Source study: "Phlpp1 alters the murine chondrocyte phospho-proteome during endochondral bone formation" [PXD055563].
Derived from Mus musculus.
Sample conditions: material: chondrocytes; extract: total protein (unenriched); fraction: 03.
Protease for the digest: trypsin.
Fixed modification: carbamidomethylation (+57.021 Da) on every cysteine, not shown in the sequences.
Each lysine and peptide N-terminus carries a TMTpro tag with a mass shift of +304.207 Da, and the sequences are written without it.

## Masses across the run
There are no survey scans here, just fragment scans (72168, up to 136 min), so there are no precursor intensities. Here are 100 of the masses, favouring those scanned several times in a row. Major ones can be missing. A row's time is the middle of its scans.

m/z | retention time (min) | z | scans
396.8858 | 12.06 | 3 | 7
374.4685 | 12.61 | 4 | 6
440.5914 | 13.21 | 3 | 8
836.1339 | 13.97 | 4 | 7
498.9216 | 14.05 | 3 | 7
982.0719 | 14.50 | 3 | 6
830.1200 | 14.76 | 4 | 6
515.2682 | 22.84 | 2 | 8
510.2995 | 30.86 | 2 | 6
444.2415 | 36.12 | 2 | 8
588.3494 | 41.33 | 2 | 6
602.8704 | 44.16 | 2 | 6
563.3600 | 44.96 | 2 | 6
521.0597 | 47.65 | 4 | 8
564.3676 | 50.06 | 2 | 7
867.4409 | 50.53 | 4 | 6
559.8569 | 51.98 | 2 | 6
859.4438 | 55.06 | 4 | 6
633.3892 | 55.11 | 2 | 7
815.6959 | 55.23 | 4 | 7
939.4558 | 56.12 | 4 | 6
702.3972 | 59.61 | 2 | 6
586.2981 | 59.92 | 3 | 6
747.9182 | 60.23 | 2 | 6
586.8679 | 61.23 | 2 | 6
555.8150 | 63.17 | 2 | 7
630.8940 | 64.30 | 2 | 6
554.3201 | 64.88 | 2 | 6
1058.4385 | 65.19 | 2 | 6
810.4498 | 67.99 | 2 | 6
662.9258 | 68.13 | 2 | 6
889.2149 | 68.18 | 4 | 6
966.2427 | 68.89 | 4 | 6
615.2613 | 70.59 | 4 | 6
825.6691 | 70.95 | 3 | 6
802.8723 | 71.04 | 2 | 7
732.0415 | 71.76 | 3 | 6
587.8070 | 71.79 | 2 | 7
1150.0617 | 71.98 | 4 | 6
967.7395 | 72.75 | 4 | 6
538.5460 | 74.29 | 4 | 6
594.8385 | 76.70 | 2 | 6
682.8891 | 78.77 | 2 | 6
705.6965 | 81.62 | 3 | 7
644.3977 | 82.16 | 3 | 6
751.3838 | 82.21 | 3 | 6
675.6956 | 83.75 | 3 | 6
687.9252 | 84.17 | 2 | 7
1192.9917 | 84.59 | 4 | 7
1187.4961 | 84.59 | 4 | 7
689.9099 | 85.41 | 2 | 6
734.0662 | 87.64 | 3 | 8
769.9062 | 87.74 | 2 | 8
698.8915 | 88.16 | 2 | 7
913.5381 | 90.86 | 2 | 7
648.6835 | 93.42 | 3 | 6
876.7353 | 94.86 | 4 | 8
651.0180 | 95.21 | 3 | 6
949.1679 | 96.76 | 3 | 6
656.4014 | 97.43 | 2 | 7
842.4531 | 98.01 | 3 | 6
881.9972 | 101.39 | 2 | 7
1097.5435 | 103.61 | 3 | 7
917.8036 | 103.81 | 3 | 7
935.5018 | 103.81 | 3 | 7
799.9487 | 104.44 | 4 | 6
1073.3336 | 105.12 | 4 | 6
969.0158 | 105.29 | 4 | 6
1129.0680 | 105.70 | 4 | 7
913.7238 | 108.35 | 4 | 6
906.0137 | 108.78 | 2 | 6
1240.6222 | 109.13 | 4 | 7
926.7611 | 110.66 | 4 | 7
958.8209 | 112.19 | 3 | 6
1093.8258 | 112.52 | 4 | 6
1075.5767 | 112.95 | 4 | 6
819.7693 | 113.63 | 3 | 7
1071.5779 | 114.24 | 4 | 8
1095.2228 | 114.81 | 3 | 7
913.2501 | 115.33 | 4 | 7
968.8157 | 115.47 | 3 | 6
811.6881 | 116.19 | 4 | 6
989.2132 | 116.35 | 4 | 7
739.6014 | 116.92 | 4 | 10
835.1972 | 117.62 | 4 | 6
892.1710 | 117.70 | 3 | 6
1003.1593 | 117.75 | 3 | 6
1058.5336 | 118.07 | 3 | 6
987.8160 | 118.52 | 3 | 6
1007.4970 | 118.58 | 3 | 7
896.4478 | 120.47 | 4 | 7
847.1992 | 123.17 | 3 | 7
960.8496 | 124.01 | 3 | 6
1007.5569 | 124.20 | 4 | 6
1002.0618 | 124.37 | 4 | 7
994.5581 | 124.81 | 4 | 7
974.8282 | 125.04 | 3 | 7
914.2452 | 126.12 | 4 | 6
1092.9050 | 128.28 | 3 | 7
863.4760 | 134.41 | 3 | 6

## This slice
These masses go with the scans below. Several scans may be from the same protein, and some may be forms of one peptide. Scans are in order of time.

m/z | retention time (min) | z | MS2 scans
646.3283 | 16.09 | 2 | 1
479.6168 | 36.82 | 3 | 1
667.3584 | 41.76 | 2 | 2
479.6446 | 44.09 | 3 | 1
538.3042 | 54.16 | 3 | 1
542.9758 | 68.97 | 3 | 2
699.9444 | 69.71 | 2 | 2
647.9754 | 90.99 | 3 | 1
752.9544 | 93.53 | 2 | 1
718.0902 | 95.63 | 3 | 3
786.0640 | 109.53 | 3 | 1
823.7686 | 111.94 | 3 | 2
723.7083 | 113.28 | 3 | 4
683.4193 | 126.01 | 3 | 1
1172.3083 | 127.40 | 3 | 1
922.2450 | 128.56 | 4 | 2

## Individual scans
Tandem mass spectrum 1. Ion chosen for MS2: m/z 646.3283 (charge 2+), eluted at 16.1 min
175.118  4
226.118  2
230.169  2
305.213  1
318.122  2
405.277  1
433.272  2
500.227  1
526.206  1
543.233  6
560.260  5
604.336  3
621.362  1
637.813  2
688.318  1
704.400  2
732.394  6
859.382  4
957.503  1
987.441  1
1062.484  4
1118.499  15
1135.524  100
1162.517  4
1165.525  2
Fragment assignments: 175.12 y1; 560.26 y4; 688.32 y5; 859.38 y7; 433.27 b1; 604.34 b3; 732.39 b4; 957.50 b6; 318.12 y2-NH3; 543.23 y4-NH3; 405.28 a1; 704.40 a4; 637.81 prec-NH3++; 305.21 whole tag
Peptide call: QGNQPQCR - confident

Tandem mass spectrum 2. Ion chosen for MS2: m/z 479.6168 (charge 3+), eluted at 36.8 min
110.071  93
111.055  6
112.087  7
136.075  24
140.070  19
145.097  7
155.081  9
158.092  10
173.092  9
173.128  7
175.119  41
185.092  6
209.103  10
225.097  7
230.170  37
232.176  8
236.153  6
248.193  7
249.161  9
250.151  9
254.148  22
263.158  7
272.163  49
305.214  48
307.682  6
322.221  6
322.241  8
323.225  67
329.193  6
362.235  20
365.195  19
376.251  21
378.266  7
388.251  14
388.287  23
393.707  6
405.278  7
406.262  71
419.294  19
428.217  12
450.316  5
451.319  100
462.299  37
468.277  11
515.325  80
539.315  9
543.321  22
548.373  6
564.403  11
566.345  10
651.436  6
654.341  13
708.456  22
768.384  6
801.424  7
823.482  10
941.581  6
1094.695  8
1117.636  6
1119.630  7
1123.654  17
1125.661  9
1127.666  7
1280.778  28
Fragment assignments: 451.32 y1; 564.40 y2; 651.44 y3; 708.46 y4; 823.48 y5; 406.26 b1; 543.32 b2; 272.16 b2++; 307.68 b3++; 365.20 b4++; 393.71 b5++; 263.16 b2-H2O++; 428.22 b6-H2O++; 378.27 a1; 515.33 a2; 209.10 internal-HA; 110.07 immonium H; 305.21 whole tag
Peptide call: THAN(+0.98)GSIK - confident

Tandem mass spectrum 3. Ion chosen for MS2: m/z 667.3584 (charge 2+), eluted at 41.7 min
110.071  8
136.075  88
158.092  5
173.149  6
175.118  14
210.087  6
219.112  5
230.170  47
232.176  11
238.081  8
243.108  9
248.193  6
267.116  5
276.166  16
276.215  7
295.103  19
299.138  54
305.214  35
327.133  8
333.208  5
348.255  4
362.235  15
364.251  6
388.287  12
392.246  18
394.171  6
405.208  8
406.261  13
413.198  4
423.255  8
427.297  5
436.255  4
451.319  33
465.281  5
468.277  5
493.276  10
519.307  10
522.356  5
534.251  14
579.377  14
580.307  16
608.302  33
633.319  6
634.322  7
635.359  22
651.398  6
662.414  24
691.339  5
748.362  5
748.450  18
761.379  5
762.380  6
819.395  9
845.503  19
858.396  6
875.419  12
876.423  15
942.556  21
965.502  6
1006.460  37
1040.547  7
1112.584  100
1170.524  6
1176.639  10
Fragment assignments: 451.32 y1; 522.36 y2; 579.38 y3; 362.24 b1; 493.28 b2; 608.30 b3; 662.41 y4-CH4SO; 691.34 b4-CH4SO; 748.36 b5-CH4SO; 819.40 b6-CH4SO; 465.28 a2; 580.31 a3; 635.36 prec-CH4SO++; 305.21 whole tag
Peptide call: GMDM(+15.99)GAK - probable

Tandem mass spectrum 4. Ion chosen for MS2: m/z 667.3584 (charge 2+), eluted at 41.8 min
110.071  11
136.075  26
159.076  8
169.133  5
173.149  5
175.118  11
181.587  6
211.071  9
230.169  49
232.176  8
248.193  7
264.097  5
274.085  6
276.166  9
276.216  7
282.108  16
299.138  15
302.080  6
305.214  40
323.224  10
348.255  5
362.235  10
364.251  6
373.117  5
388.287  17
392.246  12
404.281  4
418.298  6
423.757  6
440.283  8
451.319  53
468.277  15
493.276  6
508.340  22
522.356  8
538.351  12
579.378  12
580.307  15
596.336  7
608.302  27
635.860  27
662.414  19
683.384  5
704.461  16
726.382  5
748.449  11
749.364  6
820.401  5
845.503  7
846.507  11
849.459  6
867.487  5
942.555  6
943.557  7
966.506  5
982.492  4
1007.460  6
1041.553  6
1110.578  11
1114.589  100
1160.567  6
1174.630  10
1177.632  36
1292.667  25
Same precursor as scan 3 and at about the same time. Recurring here: scan 3's b1, b2, b3, y1, y2 and y3.
Fragment assignments: 451.32 y1; 522.36 y2; 579.38 y3; 362.24 b1; 493.28 b2; 608.30 b3; 662.41 y4-CH4SO; 580.31 a3; 305.21 whole tag
Peptide call: GMDM(+15.99)GAK - confident

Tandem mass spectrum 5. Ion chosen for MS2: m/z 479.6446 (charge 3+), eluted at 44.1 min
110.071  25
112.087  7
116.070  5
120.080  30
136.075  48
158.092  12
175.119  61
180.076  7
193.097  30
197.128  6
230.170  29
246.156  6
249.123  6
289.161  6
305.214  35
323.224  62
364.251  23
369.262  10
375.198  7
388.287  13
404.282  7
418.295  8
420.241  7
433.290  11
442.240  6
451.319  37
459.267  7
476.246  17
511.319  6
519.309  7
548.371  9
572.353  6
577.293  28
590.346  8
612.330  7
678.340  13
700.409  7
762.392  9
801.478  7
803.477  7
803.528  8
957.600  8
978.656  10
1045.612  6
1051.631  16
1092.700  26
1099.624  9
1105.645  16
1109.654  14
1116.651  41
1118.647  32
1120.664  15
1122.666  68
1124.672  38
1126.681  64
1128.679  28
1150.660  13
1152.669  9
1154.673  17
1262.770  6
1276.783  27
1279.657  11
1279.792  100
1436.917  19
Fragment assignments: 175.12 y1; 246.16 y2; 459.27 y4; 572.35 y5; 700.41 y6; 369.26 b1++; 433.29 b2++; 978.66 b3; 1092.70 b4; 158.09 y1-NH3; 442.24 y4-NH3; 1436.92 prec; 112.09 immonium R-NH3; 305.21 whole tag
Peptide call: KQINVAR - probable

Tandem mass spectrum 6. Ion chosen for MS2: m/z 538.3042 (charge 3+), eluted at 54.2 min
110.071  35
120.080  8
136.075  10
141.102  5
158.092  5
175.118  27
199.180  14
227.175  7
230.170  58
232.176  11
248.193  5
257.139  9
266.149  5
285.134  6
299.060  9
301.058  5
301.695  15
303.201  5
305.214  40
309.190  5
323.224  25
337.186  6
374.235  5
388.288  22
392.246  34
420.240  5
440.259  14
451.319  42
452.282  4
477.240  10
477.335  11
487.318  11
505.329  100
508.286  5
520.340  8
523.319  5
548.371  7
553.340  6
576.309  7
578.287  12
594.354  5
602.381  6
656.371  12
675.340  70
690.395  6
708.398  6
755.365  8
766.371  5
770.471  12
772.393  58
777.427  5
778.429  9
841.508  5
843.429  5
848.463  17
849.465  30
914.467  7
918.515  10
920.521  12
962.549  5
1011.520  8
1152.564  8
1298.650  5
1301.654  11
Fragment assignments: 175.12 y1; 477.24 y4; 578.29 y5; 675.34 y6; 772.39 y7; 843.43 y8; 914.47 y9; 1011.52 y10; 392.25 b1; 505.33 b2; 602.38 b3; 770.47 b5; 841.51 b6; 158.09 y1-NH3; 755.37 y7-NH3; 487.32 b2-H2O; 477.34 a2; 266.15 internal-PPA; 337.19 internal-PPAA; 305.21 whole tag
Peptide call: SLPPAAPPTTSNR - confident

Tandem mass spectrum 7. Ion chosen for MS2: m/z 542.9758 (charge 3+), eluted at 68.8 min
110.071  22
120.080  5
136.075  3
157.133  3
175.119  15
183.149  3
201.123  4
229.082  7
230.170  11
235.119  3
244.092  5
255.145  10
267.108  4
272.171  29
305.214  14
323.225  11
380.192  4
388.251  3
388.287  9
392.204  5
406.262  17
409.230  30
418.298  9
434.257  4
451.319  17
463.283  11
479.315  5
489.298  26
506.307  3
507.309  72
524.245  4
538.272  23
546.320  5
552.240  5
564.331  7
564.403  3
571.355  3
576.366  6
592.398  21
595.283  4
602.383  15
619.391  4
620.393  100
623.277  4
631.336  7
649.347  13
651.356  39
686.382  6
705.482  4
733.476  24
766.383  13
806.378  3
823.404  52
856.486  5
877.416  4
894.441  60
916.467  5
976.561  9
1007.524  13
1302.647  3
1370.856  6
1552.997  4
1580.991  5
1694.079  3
Fragment assignments: 175.12 y1; 272.17 y2; 409.23 y3; 538.27 y4; 651.36 y5; 766.38 y6; 823.40 y7; 894.44 y8; 1007.52 y9; 406.26 b1; 507.31 b2; 620.39 b3; 733.48 b4; 976.56 b7; 255.15 y2-NH3; 392.20 y3-NH3; 806.38 y7-NH3; 877.42 y8-NH3; 489.30 b2-H2O; 602.38 b3-H2O; 479.32 a2; 592.40 a3; 705.48 a4; 235.12 internal-HP; 244.09 internal-AGD; 267.11 internal-EH; 380.19 internal-IEH; 110.07 immonium H; 305.21 whole tag
Peptide call: TTLLAGDIEHPR - confident

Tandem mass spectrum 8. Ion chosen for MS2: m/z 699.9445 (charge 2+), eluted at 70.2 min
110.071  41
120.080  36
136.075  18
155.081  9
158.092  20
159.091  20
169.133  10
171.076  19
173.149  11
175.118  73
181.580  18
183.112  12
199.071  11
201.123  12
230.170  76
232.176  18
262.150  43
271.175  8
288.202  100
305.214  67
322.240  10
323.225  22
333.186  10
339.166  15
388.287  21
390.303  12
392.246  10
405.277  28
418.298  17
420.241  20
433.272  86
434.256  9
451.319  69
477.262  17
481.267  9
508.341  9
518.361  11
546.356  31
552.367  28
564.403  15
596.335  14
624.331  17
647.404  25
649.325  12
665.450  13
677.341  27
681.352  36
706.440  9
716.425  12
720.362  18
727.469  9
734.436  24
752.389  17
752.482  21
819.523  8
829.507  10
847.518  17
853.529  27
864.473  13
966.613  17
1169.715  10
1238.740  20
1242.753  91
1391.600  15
Fragment assignments: 451.32 y1; 552.37 y2; 665.45 y3; 752.48 y4; 853.53 y5; 966.61 y6; 433.27 b1; 546.36 b2; 647.40 b3; 734.44 b4; 847.52 b5; 716.43 b4-H2O; 829.51 b5-H2O; 405.28 a1; 518.36 a2; 706.44 a4; 819.52 a5; 305.21 whole tag
Peptide call: QLTSLTK - confident

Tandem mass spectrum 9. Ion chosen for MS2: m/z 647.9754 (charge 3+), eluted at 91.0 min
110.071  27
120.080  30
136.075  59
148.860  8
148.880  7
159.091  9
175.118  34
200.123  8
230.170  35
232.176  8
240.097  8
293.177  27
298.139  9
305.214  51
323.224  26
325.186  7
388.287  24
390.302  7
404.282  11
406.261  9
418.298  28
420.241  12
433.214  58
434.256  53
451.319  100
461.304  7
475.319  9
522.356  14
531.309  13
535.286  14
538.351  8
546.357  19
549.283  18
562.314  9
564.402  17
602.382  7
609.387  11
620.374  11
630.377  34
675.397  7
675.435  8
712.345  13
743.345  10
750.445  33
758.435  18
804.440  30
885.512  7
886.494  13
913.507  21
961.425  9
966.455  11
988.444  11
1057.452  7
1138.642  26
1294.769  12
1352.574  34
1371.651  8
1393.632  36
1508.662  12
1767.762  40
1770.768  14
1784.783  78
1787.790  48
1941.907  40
Fragment assignments: 175.12 y1; 433.21 y4; 966.46 y9; 1393.63 y12; 1508.66 y13; 434.26 b1; 549.28 b2; 712.35 b3; 406.26 a1; 1941.91 prec; 120.08 immonium F; 136.08 immonium Y; 305.21 whole tag
Peptide call: EDYIEFASLDGSNR with a sodium ion in place of a proton (+21.982 Da) (unlocalised) - possible

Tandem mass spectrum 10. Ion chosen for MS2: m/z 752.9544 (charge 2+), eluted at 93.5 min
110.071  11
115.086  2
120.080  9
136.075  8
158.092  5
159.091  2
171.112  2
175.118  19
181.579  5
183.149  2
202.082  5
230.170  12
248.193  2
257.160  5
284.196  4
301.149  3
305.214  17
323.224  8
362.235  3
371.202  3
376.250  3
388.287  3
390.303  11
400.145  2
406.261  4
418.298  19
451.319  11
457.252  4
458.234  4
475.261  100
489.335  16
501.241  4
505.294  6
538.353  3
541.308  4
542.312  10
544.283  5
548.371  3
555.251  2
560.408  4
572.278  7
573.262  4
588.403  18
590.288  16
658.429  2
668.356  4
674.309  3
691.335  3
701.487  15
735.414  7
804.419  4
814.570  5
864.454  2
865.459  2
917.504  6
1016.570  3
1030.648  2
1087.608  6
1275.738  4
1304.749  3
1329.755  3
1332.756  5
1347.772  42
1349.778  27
Fragment assignments: 175.12 y1; 475.26 y4; 590.29 y5; 691.34 y6; 804.42 y7; 917.50 y8; 1016.57 y9; 1087.61 y10; 418.30 b1; 489.34 b2; 588.40 b3; 701.49 b4; 814.57 b5; 1030.65 b7; 158.09 y1-NH3; 257.16 y2-NH3; 371.20 y3-NH3; 457.25 y4-H2O; 458.23 y4-NH3; 572.28 y5-H2O; 573.26 y5-NH3; 674.31 y6-NH3; 390.30 a1; 560.41 a3; 171.11 internal-AV; 202.08 internal-SN; 284.20 internal-AVL; 301.15 internal-SNV; 305.21 whole tag
Peptide call: LAVLITN(+0.98)SNVR - confident

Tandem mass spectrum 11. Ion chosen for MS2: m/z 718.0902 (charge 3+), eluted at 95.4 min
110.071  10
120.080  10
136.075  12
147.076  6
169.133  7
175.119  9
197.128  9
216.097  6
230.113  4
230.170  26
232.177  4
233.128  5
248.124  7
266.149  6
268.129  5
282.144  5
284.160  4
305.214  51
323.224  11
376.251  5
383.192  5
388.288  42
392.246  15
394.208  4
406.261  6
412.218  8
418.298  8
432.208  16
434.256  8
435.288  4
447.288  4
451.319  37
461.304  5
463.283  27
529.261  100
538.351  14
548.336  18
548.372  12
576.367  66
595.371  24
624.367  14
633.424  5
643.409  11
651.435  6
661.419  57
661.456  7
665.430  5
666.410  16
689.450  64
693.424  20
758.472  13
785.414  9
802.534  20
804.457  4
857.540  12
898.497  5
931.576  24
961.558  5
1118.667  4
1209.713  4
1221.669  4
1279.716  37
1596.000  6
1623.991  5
Fragment assignments: 147.08 y1; 248.12 y2; 432.21 y4; 529.26 y5; 961.56 y6; 1221.67 y8; 392.25 b1; 463.28 b2; 576.37 b3; 689.45 b4; 802.53 b5; 931.58 b6; 1623.99 b9; 230.11 y2-H2O; 435.29 a2; 548.37 a3; 661.46 a4; 1596.00 a9; 282.14 internal-PPS; 383.19 internal-PPST; 693.42 internal-PYK; 136.08 immonium Y; 305.21 whole tag
Peptide call: SALLLEPYKPPSTQ - confident

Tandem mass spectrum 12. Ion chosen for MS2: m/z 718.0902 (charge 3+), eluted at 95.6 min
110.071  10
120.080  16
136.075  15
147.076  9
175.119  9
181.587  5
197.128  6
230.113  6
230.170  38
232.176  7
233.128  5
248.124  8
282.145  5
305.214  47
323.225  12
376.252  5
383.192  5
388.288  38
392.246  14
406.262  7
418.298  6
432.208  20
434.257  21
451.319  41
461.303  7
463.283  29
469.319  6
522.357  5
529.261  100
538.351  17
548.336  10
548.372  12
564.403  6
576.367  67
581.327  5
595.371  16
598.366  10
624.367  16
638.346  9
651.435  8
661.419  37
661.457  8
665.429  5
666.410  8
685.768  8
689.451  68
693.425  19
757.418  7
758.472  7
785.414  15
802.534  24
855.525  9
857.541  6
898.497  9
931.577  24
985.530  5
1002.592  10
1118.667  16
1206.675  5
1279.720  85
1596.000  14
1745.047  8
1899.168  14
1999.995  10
The same precursor as scan 11 and at about the same time. Shared peaks include that scan's b3, b4, b5, b6, y1, y2, y4 and y5.
Fragment assignments: 147.08 y1; 248.12 y2; 432.21 y4; 529.26 y5; 392.25 b1; 463.28 b2; 576.37 b3; 689.45 b4; 802.53 b5; 931.58 b6; 230.11 y2-H2O; 548.37 a3; 661.46 a4; 282.15 internal-PPS; 383.19 internal-PPST; 693.43 internal-PYK; 136.08 immonium Y; 305.21 whole tag
Peptide call: SALLLEPYKPPSTQ - probable or SALIIEQRELEDK - unlikely

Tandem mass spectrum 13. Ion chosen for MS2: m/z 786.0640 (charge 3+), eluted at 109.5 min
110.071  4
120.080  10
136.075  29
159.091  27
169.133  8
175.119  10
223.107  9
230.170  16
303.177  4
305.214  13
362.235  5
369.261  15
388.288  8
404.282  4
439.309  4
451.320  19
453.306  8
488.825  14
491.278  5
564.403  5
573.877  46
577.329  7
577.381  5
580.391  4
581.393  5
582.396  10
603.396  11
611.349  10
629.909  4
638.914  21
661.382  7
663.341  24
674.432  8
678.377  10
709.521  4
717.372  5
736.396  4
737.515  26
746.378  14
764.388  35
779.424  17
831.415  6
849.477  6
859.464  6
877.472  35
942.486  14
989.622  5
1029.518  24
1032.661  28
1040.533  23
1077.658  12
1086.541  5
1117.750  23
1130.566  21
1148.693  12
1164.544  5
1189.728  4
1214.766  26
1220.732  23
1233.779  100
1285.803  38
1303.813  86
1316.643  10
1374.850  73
Fragment assignments: 175.12 y1; 577.33 y5; 678.38 y6; 779.42 y7; 942.49 y8; 1029.52 y9; 1130.57 y10; 1316.64 y11; 362.24 b1; 663.34 b3; 764.39 b4; 877.47 b5; 1040.53 b6; 746.38 b4-H2O; 859.46 b5-H2O; 736.40 a4; 849.48 a5; 136.08 immonium Y; 159.09 immonium W; 305.21 whole tag
Peptide call: GWDTLYWTSYTTSTITR - confident

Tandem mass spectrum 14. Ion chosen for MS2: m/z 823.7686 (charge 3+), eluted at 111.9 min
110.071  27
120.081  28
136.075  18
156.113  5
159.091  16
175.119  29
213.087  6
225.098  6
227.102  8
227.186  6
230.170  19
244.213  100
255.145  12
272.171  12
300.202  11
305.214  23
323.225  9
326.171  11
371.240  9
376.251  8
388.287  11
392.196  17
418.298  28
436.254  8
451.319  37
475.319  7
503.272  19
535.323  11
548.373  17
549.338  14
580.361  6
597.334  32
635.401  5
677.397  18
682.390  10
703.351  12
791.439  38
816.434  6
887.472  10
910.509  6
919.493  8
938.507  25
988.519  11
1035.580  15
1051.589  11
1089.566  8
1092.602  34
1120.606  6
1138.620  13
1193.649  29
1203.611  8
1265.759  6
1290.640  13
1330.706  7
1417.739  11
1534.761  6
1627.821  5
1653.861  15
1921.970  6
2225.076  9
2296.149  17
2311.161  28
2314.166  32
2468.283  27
Fragment assignments: 175.12 y1; 503.27 y4; 703.35 y6; 816.43 y7; 887.47 y8; 988.52 y9; 1089.57 y10; 1203.61 y11; 1290.64 y12; 371.24 b4-H2O++; 159.09 immonium W; 305.21 whole tag
Peptide call: QRAVCM(+15.99)LSNTTAIAEAWAR - probable

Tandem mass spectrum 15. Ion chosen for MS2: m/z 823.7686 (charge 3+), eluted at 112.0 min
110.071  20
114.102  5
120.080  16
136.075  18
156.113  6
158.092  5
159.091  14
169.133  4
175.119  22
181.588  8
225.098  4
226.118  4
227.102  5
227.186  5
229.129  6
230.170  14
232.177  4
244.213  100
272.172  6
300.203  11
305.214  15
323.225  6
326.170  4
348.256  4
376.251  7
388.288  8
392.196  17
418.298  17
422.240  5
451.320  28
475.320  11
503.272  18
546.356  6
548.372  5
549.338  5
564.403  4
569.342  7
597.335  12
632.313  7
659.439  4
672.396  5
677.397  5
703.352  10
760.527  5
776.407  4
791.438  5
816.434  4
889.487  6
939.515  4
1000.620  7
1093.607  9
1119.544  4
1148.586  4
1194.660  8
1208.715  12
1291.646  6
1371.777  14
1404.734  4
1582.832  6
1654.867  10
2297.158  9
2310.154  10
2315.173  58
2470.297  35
Same precursor as scan 14 and at about the same time. Shared peaks include that scan's y1, y4, y6 and y7.
Fragment assignments: 175.12 y1; 503.27 y4; 632.31 y5; 703.35 y6; 816.43 y7; 158.09 y1-NH3; 229.13 y2-NH3; 159.09 immonium W; 305.21 whole tag
Peptide call: QRAVCM(+15.99)LSNTTAIAEAWAR - likely

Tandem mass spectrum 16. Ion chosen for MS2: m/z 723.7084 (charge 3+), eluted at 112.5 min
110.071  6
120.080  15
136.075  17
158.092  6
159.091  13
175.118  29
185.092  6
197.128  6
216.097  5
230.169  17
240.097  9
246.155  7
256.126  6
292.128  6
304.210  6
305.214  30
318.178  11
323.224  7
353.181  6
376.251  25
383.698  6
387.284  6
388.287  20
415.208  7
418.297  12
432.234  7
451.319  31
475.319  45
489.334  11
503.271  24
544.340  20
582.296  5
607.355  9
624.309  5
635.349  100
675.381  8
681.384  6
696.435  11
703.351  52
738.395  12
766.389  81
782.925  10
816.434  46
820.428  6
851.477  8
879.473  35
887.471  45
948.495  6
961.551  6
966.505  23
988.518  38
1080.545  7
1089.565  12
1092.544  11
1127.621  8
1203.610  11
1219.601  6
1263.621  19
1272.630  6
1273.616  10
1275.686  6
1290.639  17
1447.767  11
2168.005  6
Relative to scan 14, the neutral mass is about 300.18 Da lighter. Recurring here: scan 14's y4, y6, y7, y8, y9, y10, y11 and y12.
Fragment assignments: 175.12 y1; 246.16 y2; 432.23 y3; 503.27 y4; 703.35 y6; 816.43 y7; 887.47 y8; 988.52 y9; 1089.57 y10; 1203.61 y11; 1290.64 y12; 376.25 b1; 475.32 b2; 635.35 b3; 766.39 b4; 879.47 b5; 966.51 b6; 1080.55 b7; 158.09 y1-NH3; 415.21 y3-NH3; 1272.63 y12-H2O; 1273.62 y12-NH3; 948.50 b6-H2O; 607.36 a3; 738.40 a4; 851.48 a5; 216.10 internal-NT; 159.09 immonium W; 305.21 whole tag
Peptide call: AVCMLSNTTAIAEAWAR - confident

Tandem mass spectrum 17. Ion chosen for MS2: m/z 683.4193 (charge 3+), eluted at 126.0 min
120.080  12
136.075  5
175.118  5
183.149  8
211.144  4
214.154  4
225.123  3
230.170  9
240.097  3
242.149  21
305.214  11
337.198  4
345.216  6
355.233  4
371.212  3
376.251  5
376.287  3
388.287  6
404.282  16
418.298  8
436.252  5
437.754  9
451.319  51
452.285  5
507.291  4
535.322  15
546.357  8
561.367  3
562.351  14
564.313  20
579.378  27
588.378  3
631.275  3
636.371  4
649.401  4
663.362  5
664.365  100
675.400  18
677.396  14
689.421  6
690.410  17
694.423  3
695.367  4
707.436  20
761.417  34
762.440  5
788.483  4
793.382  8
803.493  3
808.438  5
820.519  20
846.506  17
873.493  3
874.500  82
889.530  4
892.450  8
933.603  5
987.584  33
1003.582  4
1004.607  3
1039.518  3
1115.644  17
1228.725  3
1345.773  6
Fragment assignments: 451.32 y1; 579.38 y2; 707.44 y3; 820.52 y4; 933.60 y5; 404.28 b1; 535.32 b2; 664.37 b3; 761.42 b4; 874.50 b5; 987.58 b6; 1115.64 b7; 1228.73 b8; 561.37 y2-H2O; 562.35 y2-NH3; 689.42 y3-H2O; 690.41 y3-NH3; 803.49 y4-NH3; 376.29 a1; 636.37 a3; 846.51 a5; 183.15 internal-PI-CO; 211.14 internal-PI; 214.15 internal-LQ-CO; 242.15 internal-LQ; 355.23 internal-ILQ; 452.29 internal-PILQ; 305.21 whole tag
Peptide call: VMEPILQILQQK - confident

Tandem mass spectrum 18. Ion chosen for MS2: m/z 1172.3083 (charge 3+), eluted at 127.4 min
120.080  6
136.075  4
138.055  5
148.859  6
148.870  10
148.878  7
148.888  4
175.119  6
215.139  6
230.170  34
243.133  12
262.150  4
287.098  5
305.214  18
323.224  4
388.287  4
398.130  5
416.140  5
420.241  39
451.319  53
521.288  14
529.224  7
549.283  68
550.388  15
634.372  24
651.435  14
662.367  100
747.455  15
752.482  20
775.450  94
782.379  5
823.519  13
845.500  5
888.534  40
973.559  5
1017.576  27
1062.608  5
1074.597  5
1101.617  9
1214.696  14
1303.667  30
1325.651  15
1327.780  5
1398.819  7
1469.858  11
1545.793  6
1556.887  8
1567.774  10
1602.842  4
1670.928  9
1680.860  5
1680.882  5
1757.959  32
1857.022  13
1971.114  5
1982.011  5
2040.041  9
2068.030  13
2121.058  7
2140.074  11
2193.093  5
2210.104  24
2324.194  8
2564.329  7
Fragment assignments: none
Peptide call: no confident match

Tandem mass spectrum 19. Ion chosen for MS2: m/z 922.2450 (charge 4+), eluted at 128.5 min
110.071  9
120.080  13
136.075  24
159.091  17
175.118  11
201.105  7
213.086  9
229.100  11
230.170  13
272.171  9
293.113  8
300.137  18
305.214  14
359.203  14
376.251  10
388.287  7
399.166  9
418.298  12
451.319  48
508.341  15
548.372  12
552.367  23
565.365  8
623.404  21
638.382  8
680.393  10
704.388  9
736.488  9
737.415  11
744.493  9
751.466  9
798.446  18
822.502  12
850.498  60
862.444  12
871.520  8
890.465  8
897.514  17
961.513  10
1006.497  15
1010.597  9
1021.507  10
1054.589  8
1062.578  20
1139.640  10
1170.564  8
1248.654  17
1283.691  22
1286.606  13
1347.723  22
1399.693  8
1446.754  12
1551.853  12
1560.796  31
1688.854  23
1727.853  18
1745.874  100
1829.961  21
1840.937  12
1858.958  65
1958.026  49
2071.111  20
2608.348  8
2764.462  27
Fragment assignments: 175.12 y1; 272.17 y2; 359.20 y3; 862.44 y8; 961.51 y9; 744.49 b4; 1283.69 b9; 1446.75 b10; 1560.80 b11; 1688.85 b12; 1745.87 b13; 1858.96 b14; 1958.03 b15; 2071.11 b16; 798.45 y8-CH4SO; 897.51 y9-CH4SO; 1010.60 y10-CH4SO; 1139.64 y11-CH4SO; 1551.85 y15-CH4SO; 1054.59 y20-H2O++; 1727.85 b13-H2O; 1840.94 b14-H2O; 201.11 internal-PM-CO; 229.10 internal-PM; 300.14 internal-PMA; 110.07 immonium H; 136.08 immonium Y; 305.21 whole tag
Peptide call: VNLIGEHTDYNQGLVLPMALELVTVM(+15.99)VGSPR - probable

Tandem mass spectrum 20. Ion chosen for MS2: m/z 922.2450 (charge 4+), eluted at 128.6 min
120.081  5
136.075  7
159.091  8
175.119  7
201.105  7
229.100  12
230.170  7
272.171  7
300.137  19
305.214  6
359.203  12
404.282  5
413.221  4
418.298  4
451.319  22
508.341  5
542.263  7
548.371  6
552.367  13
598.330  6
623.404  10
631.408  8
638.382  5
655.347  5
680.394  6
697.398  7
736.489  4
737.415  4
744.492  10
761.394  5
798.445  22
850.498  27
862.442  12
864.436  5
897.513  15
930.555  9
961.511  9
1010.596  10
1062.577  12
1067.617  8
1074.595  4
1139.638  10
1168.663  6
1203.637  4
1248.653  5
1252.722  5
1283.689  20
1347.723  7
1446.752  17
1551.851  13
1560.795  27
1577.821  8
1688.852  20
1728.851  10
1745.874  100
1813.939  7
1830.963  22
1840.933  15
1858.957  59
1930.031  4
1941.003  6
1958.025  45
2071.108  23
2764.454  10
Same precursor as scan 19 and at about the same time. The peaks in common include scan 19's b14, b15, b16, y1, y2, y3, y8 and y9.
Fragment assignments: 175.12 y1; 272.17 y2; 359.20 y3; 761.39 y7; 862.44 y8; 961.51 y9; 1074.60 y10; 1203.64 y11; 404.28 b1; 631.41 b3; 744.49 b4; 930.56 b6; 1067.62 b7; 1168.66 b8; 1283.69 b9; 1446.75 b10; 1560.80 b11; 1688.85 b12; 1745.87 b13; 1858.96 b14; 1958.03 b15; 2071.11 b16; 598.33 y6-CH4SO; 697.40 y7-CH4SO; 798.45 y8-CH4SO; 897.51 y9-CH4SO; 1010.60 y10-CH4SO; 1139.64 y11-CH4SO; 1252.72 y12-CH4SO; 1551.85 y15-CH4SO; 1728.85 b13-NH3; 864.44 b13-H2O++; 1840.93 b14-H2O; 1941.00 b15-NH3; 1577.82 b26-NH3++; 1830.96 a14; 1930.03 a15; 201.11 internal-PM-CO; 229.10 internal-PM; 300.14 internal-PMA; 413.22 internal-LPMA; 542.26 internal-PMALE; 655.35 internal-PMALEL; 136.08 immonium Y; 305.21 whole tag
Peptide call: VNLIGEHTDYNQGLVLPMALELVTVM(+15.99)VGSPR - confident

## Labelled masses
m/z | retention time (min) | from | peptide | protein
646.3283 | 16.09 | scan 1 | QGNQPQCR | Lrp1
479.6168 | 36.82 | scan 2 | THAN(+0.98)GSIK | Lrp1
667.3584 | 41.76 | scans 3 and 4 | GMDM(+15.99)GAK | Lrp1
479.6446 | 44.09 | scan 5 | KQINVAR | Lrp1
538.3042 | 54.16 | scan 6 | SLPPAAPPTTSNR | Lrp1
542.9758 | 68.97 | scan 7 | TTLLAGDIEHPR | Lrp1
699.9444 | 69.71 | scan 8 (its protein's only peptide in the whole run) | QLTSLTK | Surf2 (rests on one peptide)
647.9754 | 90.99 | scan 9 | EDYIEFASLDGSNR with a sodium ion in place of a proton (+21.982 Da); the site is not settled (only a guess) | Lrp1, if the peptide is right
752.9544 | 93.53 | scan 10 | LAVLITN(+0.98)SNVR | Galk1
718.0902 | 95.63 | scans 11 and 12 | SALLLEPYKPPSTQ | Get3
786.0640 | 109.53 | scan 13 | GWDTLYWTSYTTSTITR | Lrp1
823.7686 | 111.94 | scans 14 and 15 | QRAVCM(+15.99)LSNTTAIAEAWAR | Tuba1b (or a close relative)
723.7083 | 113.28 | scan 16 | AVCMLSNTTAIAEAWAR | Tuba1b (or a close relative)
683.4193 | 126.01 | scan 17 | VMEPILQILQQK | Pi4ka
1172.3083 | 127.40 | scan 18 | not assigned | -
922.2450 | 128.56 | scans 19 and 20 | VNLIGEHTDYNQGLVLPMALELVTVM(+15.99)VGSPR | Galk1

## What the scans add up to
- Scans 1, 2, 3, 4, 5, 6, 7 and 13: 7 peptides of Prolow-density lipoprotein receptor-related protein 1 (Lrp1, Q91ZX7). These scans cover residues 541-547, 1380-1391, 1683-1689, 2115-2122, 2294-2310, 3929-3941 and 4287-4294 of its 4545 residues. Scan 9 may belong here too.
- Scans 10, 19 and 20: 2 peptides of Galactokinase (Galk1, Q9R0N0). These scans cover residues 38-68 and 218-228 of its 392 residues.
- Scans 14 and 16: 2 peptides of Tubulin alpha-1B chain (Tuba1b, P05213). These scans cover residues 372-390 of its 451 residues. Each could also come from a close relative. Scan 15 may belong here too.